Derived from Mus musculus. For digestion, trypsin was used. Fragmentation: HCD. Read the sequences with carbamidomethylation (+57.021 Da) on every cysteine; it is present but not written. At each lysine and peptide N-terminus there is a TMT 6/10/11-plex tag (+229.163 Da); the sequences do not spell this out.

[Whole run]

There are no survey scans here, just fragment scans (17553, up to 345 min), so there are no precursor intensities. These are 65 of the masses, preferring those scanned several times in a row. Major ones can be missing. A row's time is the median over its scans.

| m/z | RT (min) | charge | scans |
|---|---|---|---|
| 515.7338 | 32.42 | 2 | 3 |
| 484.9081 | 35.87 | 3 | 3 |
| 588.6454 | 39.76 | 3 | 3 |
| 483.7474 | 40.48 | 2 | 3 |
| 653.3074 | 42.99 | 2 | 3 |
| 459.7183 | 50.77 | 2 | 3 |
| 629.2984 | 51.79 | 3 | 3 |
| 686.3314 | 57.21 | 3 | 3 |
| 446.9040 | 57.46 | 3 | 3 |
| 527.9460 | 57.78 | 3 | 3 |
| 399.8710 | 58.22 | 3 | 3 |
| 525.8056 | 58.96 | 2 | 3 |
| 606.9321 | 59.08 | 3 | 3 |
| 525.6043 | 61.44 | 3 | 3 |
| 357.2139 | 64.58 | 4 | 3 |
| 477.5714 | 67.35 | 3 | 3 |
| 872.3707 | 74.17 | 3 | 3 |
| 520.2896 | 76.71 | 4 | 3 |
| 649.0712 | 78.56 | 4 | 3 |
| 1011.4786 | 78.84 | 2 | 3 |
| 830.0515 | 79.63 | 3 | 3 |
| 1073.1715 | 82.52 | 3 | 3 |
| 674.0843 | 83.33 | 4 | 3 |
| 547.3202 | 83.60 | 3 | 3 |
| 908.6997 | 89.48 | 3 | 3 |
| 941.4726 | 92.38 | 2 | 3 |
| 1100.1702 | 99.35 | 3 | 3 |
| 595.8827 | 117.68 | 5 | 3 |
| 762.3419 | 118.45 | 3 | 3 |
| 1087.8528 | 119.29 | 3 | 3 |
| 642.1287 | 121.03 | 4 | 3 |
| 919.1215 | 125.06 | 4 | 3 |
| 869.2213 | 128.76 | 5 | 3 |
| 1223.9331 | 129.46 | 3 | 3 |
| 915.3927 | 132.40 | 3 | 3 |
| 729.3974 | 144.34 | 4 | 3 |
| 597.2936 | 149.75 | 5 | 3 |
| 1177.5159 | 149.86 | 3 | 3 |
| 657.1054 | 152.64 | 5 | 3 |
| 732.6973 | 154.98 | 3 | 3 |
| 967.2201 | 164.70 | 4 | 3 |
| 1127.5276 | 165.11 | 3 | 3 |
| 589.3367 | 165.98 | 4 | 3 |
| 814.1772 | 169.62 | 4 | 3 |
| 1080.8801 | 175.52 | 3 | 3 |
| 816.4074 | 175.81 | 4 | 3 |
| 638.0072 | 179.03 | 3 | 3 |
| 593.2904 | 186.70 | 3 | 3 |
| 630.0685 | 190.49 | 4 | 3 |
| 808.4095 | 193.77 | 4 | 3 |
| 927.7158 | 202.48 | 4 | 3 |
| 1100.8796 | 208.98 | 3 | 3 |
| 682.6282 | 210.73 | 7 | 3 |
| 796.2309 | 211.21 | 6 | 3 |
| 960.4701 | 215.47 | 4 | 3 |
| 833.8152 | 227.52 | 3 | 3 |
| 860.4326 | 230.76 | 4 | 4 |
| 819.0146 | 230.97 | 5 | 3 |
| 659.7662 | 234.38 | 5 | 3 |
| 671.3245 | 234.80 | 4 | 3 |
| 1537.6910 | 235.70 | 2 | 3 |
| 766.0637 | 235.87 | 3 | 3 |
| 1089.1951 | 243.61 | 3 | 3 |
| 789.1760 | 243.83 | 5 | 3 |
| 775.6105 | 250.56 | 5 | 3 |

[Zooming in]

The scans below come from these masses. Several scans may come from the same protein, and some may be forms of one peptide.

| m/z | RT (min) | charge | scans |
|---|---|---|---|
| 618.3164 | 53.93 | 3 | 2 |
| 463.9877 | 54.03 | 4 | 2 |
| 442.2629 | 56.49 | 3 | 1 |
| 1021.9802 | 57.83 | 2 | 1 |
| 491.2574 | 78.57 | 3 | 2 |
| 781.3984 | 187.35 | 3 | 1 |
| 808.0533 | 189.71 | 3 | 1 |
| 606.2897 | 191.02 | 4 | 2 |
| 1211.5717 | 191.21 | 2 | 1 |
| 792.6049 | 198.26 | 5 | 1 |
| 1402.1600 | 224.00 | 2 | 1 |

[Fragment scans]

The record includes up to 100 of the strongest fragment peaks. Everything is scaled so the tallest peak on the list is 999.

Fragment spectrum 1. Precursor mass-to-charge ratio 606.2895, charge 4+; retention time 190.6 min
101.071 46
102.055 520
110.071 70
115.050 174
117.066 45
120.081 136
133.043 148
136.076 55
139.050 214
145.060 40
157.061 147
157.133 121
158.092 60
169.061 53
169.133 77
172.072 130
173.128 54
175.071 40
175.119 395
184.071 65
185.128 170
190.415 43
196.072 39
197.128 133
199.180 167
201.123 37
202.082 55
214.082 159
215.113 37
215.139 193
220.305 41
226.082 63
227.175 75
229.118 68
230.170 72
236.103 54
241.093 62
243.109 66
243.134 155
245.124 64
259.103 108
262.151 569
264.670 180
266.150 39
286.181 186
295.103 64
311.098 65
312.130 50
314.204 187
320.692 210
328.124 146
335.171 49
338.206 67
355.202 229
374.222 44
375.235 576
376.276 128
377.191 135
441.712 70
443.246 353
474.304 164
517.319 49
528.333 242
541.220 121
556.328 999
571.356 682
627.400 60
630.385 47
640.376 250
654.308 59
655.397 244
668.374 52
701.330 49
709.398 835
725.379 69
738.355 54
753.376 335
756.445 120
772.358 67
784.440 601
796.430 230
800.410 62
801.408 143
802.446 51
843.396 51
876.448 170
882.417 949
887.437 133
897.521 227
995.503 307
Rank 1: SGS(+79.97)IVELLAGGGSSCS(+79.97)PVLSR
Estimated probability: 98%
Alternatives: none in contention
Peak labels: b4-H3PO4 556.33; b6 882.42; y5 571.36; b6-H3PO4 784.44; y3 375.24; y2 262.15; E immonium 102.06; y1 175.12; b3-H3PO4 443.25; b5 753.38; b7 995.50; y6-H3PO4 640.38; b5-H3PO4 655.40; b7-H3PO4 897.52; y6-H3PO4^2+ 320.69; int(EL-CO) 215.14; y5^2+ 286.18; int(GG) 115.05; int(LA) 185.13; int(LL-CO) 199.18; y4 474.30; int(EL) 243.13; C(cam) immonium 133.04; int(SS-H2O) 157.06; y8-H3PO4 887.44; int(PV) 197.13; int(GGG) 172.07; b3 541.22; int(LA-CO) 157.13; int(GGGS) 259.10; int(PV-CO) 169.13; int(LL) 227.18; tag ion 230.17; a5 725.38; int(VE) 229.12; int(AGGG) 243.11; int(GGS-H2O) 184.07; y2-NH3 245.12; y7-H3PO4 800.41; y1-NH3 158.09; b4 654.31; int(GGS) 202.08; y6 738.36; int(LS-CO) 173.13; int(GS-CO) 117.07; b2 374.22; int(SS) 175.07; int(GS) 145.06; int(LS) 201.12

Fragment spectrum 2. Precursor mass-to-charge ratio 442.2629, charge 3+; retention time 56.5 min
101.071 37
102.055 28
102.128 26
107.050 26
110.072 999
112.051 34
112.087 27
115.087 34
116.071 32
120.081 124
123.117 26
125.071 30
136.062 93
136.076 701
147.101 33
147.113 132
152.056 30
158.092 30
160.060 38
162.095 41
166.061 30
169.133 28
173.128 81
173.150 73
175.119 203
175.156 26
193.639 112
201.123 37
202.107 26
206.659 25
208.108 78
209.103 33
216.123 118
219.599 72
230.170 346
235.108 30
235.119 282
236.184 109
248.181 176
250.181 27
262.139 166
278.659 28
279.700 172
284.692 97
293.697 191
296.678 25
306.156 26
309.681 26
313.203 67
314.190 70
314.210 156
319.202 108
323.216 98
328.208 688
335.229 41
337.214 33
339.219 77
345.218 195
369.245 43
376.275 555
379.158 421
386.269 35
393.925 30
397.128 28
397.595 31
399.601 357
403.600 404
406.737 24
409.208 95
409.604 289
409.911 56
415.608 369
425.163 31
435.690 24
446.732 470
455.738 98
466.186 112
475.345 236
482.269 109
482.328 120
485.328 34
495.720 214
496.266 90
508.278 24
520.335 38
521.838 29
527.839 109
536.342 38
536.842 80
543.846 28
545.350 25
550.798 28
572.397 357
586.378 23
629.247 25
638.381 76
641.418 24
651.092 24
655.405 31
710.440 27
Rank 1: RLSS(+79.97)PVK
Estimated probability: 90%
Alternatives: RLS(+79.97)SPVK (prob. 5%)
Localization is not certain.
Peak labels (top candidate): b4-H3PO4^2+ 328.21; y1 376.28; y3 572.40; tag ion 230.17; precursor-H3PO4^3+ 409.60; y2 475.35; b3^2+ 293.70; b2-NH3 482.33; b1^2+ 193.64; b3-H2O^2+ 284.69; b1 386.27; b4-H3PO4 655.41; b2^2+ 250.18; R-NH3 immonium 112.09; y4-H3PO4 641.42

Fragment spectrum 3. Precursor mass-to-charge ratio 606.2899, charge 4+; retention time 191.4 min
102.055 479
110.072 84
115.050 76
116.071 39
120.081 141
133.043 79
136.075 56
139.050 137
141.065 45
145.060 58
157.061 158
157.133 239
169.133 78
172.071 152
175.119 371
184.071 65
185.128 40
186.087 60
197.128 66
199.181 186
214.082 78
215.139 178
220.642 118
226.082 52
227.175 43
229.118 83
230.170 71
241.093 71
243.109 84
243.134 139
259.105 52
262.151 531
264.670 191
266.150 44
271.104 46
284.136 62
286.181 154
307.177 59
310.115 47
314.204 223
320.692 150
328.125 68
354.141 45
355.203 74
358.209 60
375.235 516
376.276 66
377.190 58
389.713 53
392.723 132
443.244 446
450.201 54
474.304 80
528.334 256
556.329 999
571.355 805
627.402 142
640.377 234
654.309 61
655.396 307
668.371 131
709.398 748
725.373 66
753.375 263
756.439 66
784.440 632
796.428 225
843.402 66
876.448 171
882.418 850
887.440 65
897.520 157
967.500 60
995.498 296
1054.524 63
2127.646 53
The same precursor as scan 1. Shared peaks include scan 1's b6, b7, y1, y2, y3, y4, y5 and y5^2+.
Rank 1: SGS(+79.97)IVELLAGGGSSCS(+79.97)PVLSR
Estimated probability: 80%
Alternatives: S(+79.97)GSIVELLAGGGSSCS(+79.97)PVLSR (prob. 15%)
Localization is not certain.
Peak labels (top candidate): b4-H3PO4 556.33; b6 882.42; y5 571.36; b6-H3PO4 784.44; y2 262.15; y3 375.24; E immonium 102.06; b3-H3PO4 443.24; y1 175.12; b5-H3PO4 655.40; b7 995.50; b5 753.38; int(LA-CO) 157.13; y6-H3PO4 640.38; int(LL-CO) 199.18; int(EL-CO) 215.14; b7-H3PO4 897.52; y5^2+ 286.18; int(GGG) 172.07; y6-H3PO4^2+ 320.69; int(EL) 243.13; int(AGGG) 243.11; int(VE) 229.12; y4 474.30; C(cam) immonium 133.04; int(PV-CO) 169.13; int(GG) 115.05; tag ion 230.17; int(PV) 197.13; y8-H3PO4 887.44; b4 654.31; int(AGG) 186.09; a7 967.50; y3-NH3 358.21; int(GS) 145.06; int(GGGS) 259.11; int(LL) 227.18; int(LA) 185.13

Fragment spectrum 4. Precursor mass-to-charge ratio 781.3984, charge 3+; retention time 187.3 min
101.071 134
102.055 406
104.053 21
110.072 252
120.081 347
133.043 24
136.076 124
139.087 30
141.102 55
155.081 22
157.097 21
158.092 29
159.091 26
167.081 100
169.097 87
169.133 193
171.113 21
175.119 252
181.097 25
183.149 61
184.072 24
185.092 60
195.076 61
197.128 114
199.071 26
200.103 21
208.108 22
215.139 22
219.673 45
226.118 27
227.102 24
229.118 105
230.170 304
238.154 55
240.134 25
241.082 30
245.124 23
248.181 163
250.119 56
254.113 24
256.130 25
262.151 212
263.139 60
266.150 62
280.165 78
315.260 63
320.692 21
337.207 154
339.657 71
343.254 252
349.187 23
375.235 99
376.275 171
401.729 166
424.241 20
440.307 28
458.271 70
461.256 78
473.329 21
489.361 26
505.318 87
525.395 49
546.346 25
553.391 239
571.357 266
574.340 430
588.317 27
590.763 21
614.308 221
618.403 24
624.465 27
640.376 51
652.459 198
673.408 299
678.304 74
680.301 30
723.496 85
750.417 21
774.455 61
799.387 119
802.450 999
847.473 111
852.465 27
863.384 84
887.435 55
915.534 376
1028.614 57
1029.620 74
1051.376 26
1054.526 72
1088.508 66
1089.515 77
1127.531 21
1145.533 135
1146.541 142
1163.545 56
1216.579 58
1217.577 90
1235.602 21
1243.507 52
Against scan 1, the neutral mass is about 79.96 Da lighter. Recurring here: that scan's y1, y2, y3 and y5. Shifted by that mass: scan 1's b3 to 461.26, b4 to 574.34, b5 to 673.41, b6 to 802.45, b7 to 915.53.
Rank 1: SGSIVELLAGGGSSCS(+79.97)PVLSR
Estimated probability: 98%
Alternatives: none in contention
Peak labels: b6 802.45; b4 574.34; E immonium 102.06; b7 915.53; tag ion 230.17; b5 673.41; y5 571.36; y1 175.12; y2 262.15; y12-H3PO4 isotope 1146.54; y12-H3PO4 1145.53; y3 375.24; b3 461.26; y11-H3PO4 isotope 1089.52; y11-H3PO4 1088.51; a6 774.46; y13-H3PO4 1216.58; b8 1028.61; y8-H3PO4 887.44; y12 1243.51; y6-H3PO4 640.38; y1-NH3 158.09; a4 546.35; C(cam) immonium 133.04; y2-NH3 245.12; y6-H3PO4^2+ 320.69

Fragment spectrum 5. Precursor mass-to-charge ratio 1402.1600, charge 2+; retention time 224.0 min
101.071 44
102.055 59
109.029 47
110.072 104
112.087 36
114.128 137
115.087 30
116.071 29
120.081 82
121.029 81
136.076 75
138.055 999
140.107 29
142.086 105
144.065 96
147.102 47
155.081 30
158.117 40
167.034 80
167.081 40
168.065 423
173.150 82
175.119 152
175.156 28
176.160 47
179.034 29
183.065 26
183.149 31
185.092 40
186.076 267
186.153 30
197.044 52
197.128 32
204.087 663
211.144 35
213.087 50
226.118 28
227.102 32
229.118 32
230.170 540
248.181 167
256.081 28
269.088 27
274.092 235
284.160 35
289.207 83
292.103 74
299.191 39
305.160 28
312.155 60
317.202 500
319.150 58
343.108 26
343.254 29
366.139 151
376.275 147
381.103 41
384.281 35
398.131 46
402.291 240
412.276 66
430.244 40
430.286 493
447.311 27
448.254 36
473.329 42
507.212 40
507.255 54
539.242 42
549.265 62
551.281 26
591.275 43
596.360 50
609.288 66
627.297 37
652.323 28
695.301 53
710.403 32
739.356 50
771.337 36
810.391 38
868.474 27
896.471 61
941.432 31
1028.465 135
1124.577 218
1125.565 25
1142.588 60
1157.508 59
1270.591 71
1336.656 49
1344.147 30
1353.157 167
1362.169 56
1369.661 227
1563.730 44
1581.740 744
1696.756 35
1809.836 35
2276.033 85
Rank 1: SLPS(+79.97)NGELDPDVLESMASLGCFR
Estimated probability: 99%
Alternatives: none in contention
Peak labels: y14 1581.74; tag ion 230.17; b1 317.20; b2 430.29; a2 402.29; y12 1369.66; b9-H3PO4 1124.58; precursor-H3PO4^2+ 1353.16; y1 175.12; y9 1028.47; y21-H3PO4 2276.03; a1 289.21; F immonium 120.08; y11 1270.59; b2-H2O 412.28; b7-H3PO4 896.47; int(PDV) 312.16; y10 1157.51; E immonium 102.06; y6 739.36; b4-H3PO4 596.36; b11-H3PO4 1336.66; y14-H2O 1563.73; y4 539.24; y7 810.39; R-NH3 immonium 112.09; y16 1809.84; y15 1696.76; b5-H3PO4 710.40; y8 941.43; y5 652.32; y2-NH3 305.16

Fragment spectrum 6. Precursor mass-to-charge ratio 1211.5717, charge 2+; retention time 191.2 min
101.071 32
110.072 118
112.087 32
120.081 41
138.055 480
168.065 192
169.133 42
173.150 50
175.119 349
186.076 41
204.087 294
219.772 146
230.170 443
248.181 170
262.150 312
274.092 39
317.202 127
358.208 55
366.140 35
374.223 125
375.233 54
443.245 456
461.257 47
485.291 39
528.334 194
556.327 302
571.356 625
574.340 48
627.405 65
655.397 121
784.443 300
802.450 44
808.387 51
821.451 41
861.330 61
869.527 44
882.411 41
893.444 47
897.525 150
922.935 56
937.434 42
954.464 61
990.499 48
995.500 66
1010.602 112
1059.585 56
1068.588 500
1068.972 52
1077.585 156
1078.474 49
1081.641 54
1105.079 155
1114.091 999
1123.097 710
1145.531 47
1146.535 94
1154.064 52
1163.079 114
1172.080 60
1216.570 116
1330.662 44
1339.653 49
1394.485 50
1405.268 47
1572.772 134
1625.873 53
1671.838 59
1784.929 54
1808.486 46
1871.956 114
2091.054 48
Same neutral mass as scan 1, at another charge. Recurring here: scan 1's b2, b6, b7, y1, y2, y3 and y5.
Rank 1: SGS(+79.97)IVELLAGGGSSCS(+79.97)PVLSR
Estimated probability: 75%
Alternatives: SGS(+79.97)IVELLAGGGSS(+79.97)CSPVLSR (prob. 10%); SGS(+79.97)IVELLAGGGS(+79.97)SCSPVLSR (prob. 10%)
Localization is not certain.
Peak labels (top candidate): y5 571.36; b3-H3PO4 443.25; tag ion 230.17; y1 175.12; y2 262.15; b4-H3PO4 556.33; b6-H3PO4 784.44; b7-H3PO4 897.53; b1 317.20; b2 374.22; b5-H3PO4 655.40; y13-H3PO4 1216.57; b8-H3PO4 1010.60; b7 995.50; y3-NH3 358.21; b9-H3PO4 1081.64; y3 375.23; y12-H3PO4 1145.53; b6 882.41; R-NH3 immonium 112.09

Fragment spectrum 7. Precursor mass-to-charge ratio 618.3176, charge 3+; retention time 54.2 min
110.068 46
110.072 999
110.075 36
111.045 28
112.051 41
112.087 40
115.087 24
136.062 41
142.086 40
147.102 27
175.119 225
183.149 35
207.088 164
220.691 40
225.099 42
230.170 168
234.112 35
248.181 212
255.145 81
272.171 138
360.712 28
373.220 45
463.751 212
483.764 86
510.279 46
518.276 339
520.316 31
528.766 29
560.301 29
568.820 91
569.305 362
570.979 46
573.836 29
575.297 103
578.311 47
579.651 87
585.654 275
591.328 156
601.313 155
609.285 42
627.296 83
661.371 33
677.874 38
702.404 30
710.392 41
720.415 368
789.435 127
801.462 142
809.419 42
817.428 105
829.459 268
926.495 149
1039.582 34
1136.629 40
Rank 1: SSGGTPLHS(+79.97)PLHTPR
Estimated probability: 99%
Alternatives: none in contention
Peak labels: H immonium 110.07; y6 720.42; b4 518.28; precursor-H3PO4^3+ 585.65; b7 829.46; y1 175.12; y8-H3PO4^2+ 463.75; tag ion 230.17; b5-H2O 601.31; y8-H3PO4 926.50; a7 801.46; y2 272.17; y7-H3PO4 789.44; y10-H3PO4^2+ 568.82; b8^2+ 483.76; y2-NH3 255.15; y4 510.28; y3 373.22; y10-H3PO4 1136.63; R-NH3 immonium 112.09; y9-H3PO4 1039.58; y6-H2O 702.40; y6^2+ 360.71

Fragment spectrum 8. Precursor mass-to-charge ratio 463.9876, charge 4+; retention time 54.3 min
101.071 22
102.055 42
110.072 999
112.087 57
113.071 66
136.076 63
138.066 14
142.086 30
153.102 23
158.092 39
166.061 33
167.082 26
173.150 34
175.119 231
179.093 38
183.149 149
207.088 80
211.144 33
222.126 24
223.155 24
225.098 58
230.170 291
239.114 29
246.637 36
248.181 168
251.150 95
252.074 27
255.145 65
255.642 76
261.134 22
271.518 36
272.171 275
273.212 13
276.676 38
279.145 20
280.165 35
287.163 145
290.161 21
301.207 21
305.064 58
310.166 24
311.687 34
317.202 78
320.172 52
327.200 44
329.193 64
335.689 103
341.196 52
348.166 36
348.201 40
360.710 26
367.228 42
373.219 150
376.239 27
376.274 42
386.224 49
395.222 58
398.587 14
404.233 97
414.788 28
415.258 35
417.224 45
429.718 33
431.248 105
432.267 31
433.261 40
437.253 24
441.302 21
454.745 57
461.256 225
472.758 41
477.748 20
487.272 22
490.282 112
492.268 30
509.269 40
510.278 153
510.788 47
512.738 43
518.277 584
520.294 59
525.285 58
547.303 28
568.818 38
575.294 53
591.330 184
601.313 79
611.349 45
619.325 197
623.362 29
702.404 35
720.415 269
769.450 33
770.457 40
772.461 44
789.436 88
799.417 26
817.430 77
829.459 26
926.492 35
The same neutral mass as scan 7, in a different charge state and at about the same time. Shared peaks include that scan's b4, b7, y1, y2, y3, y4, y6 and y6^2+.
Rank 1: SSGGTPLHS(+79.97)PLHTPR
Estimated probability: 99%
Alternatives: none in contention
Peak labels: H immonium 110.07; b4 518.28; tag ion 230.17; y2 272.17; y6 720.42; y1 175.12; b3 461.26; b5 619.33; a5 591.33; y4 510.28; y3 373.22; int(PL-CO) 183.15; a4 490.28; b2 404.23; int(LH) 251.15; y7-H3PO4 789.44; b5-H2O 601.31; b1 317.20; y4^2+ 255.64; y2-NH3 255.15; y9-H3PO4^2+ 520.29; int(HS(+79.97)) 305.06; y7-H3PO4^2+ 395.22; R-NH3 immonium 112.09; b2-H2O 386.22; y8^2+ 512.74; a3 433.26; int(PLH) 348.20; y1-NH3 158.09; y10-H3PO4^2+ 568.82; y4-H2O^2+ 246.64; y6-H2O 702.40; y8-H3PO4 926.49; int(PL) 211.14; y4-H2O 492.27; y5 623.36; int(HT) 239.11; a2 376.24; y6^2+ 360.71; b7 829.46; int(LH-CO) 223.16

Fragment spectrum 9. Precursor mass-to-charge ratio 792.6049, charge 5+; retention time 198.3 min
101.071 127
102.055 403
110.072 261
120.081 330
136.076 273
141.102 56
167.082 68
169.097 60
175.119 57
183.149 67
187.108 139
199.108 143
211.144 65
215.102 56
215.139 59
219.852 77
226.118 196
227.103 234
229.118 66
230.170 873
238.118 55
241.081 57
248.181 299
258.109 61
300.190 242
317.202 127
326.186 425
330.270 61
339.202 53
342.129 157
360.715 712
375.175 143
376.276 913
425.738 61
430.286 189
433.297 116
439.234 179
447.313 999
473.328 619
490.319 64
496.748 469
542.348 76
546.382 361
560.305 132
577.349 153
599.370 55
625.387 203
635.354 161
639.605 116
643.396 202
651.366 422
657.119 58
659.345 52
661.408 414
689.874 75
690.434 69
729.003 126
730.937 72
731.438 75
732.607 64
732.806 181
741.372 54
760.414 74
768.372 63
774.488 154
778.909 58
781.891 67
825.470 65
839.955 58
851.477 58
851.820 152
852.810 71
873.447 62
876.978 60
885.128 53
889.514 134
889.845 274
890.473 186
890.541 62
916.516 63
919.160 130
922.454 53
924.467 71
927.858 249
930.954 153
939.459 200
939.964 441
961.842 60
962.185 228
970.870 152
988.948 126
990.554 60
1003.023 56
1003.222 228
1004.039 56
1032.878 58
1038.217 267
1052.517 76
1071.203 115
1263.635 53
Rank 1: none found

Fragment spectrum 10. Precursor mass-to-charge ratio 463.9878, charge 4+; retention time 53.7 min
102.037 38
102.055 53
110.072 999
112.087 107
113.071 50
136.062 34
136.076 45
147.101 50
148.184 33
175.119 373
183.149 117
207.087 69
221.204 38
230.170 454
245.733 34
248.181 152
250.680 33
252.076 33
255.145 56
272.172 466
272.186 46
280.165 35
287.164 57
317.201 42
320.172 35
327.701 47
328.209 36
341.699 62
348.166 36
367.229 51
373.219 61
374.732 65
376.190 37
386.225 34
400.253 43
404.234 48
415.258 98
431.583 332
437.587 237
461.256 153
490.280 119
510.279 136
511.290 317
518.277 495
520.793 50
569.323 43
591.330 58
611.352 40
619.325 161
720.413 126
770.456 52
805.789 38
Same precursor as scan 8. Recurring here: that scan's b3, b4, b5, y1, y2, y3, y4 and y6.
Rank 1: SSGGTPLHS(+79.97)PLHTPR
Estimated probability: 99%
Alternatives: none in contention
Peak labels: H immonium 110.07; b4 518.28; y2 272.17; tag ion 230.17; y1 175.12; b5 619.33; b3 461.26; y4 510.28; y6 720.41; a4 490.28; R-NH3 immonium 112.09; y3 373.22; a5 591.33; y2-NH3 255.15; b2 404.23; b1 317.20; b2-H2O 386.23

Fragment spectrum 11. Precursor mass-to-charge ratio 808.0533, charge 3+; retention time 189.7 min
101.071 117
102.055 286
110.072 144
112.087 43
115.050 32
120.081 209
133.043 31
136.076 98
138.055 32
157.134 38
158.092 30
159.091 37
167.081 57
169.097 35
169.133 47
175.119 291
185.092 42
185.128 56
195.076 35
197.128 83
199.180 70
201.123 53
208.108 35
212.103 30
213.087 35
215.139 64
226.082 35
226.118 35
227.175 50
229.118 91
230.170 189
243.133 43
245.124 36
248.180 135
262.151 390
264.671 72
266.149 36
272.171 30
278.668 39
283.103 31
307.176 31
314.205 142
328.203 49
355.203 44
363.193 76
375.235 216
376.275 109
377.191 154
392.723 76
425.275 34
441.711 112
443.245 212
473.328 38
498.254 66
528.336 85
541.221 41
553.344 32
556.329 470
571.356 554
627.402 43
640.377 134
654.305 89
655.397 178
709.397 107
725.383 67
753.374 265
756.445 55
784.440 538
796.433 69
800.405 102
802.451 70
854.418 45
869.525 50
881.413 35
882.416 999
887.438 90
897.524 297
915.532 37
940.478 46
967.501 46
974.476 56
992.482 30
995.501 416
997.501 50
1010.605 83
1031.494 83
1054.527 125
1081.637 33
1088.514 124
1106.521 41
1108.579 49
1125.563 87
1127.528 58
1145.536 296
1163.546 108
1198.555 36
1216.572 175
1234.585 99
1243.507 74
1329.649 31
Same neutral mass as scan 1, at another charge. Recurring here: scan 1's b4, b5, b6, b7, y1, y2, y3 and y5.
Rank 1: SGS(+79.97)IVELLAGGGSSCS(+79.97)PVLSR
Estimated probability: 65%
Alternatives: S(+79.97)GSIVELLAGGGSSCS(+79.97)PVLSR (prob. 35%)
Localization is not certain.
Peak labels (top candidate): b6 882.42; y5 571.36; b6-H3PO4 784.44; b4-H3PO4 556.33; b7 995.50; y2 262.15; b7-H3PO4 897.52; y12-H3PO4 1145.54; y1 175.12; E immonium 102.06; b5 753.37; y3 375.24; b3-H3PO4 443.25; tag ion 230.17; b5-H3PO4 655.40; y13-H3PO4 1216.57; y6-H3PO4 640.38; y11-H3PO4 1088.51; y7-H3PO4 800.41; int(VE) 229.12; y8-H3PO4 887.44; b4 654.31; int(PV) 197.13; b8-H3PO4 1010.61; y10-H3PO4 1031.49; y12 1243.51; int(LL-CO) 199.18; a5 725.38; int(EL-CO) 215.14; int(LA) 185.13; y9-H3PO4 974.48; int(LS) 201.12; int(LL) 227.18; b8 1108.58; int(PV-CO) 169.13; a7 967.50; a6 854.42; int(EL) 243.13; R-NH3 immonium 112.09; b3 541.22; int(LA-CO) 157.13; y2-NH3 245.12; b9-H3PO4 1081.64; int(GG) 115.05; y5-H2O 553.34; y14-H3PO4 1329.65; C(cam) immonium 133.04; y1-NH3 158.09

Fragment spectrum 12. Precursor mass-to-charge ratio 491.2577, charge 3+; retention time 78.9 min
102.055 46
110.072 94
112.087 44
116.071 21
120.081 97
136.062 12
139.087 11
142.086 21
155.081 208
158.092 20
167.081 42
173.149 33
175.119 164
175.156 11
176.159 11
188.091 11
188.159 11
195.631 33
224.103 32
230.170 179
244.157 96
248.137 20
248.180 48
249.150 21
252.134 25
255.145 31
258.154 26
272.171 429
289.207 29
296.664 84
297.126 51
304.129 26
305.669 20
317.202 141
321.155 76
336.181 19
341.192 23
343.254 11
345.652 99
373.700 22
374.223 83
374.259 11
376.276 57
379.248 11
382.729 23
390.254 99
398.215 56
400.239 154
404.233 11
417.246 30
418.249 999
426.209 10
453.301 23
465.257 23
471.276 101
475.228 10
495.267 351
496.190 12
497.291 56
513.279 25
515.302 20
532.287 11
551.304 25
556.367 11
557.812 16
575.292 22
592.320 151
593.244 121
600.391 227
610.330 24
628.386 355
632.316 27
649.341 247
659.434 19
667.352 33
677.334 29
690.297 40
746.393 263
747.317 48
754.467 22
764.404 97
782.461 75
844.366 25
Rank 1: STPLPGPPGS(+79.97)PR
Estimated probability: 99%
Alternatives: none in contention
Peak labels: b2 418.25; y2 272.17; b4 628.39; y5-H3PO4 495.27; y8-H3PO4 746.39; y7-H3PO4 649.34; a4 600.39; int(PG) 155.08; tag ion 230.17; y1 175.12; b2-H2O 400.24; y6-H3PO4 592.32; b1 317.20; y5 593.24; a2 390.25; y6^2+ 345.65; y6-H3PO4^2+ 296.66; b6 782.46; b3-H2O 497.29; y4-H3PO4 398.22; y5^2+ 297.13; y7 747.32; R-NH3 immonium 112.09; y6 690.30; y2-NH3 255.15; a1 289.21; int(PGP) 252.13; y8 844.37; y3-H3PO4 341.19; y8-H3PO4^2+ 373.70; a6 754.47; b3 515.30; y1-NH3 158.09; y5-H3PO4^2+ 248.14; y4 496.19

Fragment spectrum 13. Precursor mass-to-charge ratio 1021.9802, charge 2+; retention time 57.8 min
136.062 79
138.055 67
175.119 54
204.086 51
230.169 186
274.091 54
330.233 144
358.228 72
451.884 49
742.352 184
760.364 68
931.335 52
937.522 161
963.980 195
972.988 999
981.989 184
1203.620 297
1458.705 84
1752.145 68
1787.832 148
Rank 1: QES(+79.97)ADHEGPHSLTLGR
Estimated probability: 90%
Alternatives: none in contention
Peak labels: precursor-H3PO4^2+ 972.99; y11 1203.62; tag ion 230.17; b5-H3PO4 742.35; y9 937.52; a1 330.23; y14-H3PO4 1458.71; b1 358.23; y1 175.12

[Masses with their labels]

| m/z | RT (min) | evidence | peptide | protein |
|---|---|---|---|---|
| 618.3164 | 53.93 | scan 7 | SSGGTPLHS(+79.97)PLHTPR | Brsk1 |
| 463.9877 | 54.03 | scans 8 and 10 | SSGGTPLHS(+79.97)PLHTPR | Brsk1 |
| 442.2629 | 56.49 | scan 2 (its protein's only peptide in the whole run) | RLSS(+79.97)PVK (site uncertain) | Map7d2 (rests on one peptide) |
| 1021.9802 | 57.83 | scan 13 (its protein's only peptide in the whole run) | QES(+79.97)ADHEGPHSLTLGR | Sptbn4 (rests on one peptide) |
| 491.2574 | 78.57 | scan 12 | STPLPGPPGS(+79.97)PR | Brsk1 |
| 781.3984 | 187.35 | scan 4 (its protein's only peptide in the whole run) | SGSIVELLAGGGSSCS(+79.97)PVLSR | Htt (rests on one peptide) |
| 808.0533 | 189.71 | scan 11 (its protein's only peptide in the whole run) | SGS(+79.97)IVELLAGGGSSCS(+79.97)PVLSR (site uncertain) | Htt (rests on one peptide) |
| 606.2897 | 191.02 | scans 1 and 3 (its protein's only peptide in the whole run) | SGS(+79.97)IVELLAGGGSSCS(+79.97)PVLSR | Htt (rests on one peptide) |
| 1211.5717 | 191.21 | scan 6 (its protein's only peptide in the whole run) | SGS(+79.97)IVELLAGGGSSCS(+79.97)PVLSR (site uncertain) | Htt (rests on one peptide) |
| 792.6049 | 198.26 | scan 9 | unassigned | - |
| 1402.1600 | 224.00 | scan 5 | SLPS(+79.97)NGELDPDVLESMASLGCFR | Brsk1 |

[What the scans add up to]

- Scans 5, 7, 8, 10 and 12: 3 peptides of Serine/threonine-protein kinase BRSK1 (Brsk1, Q5RJI5). These scans cover residues 308-330 and 499-525 of its 778 residues.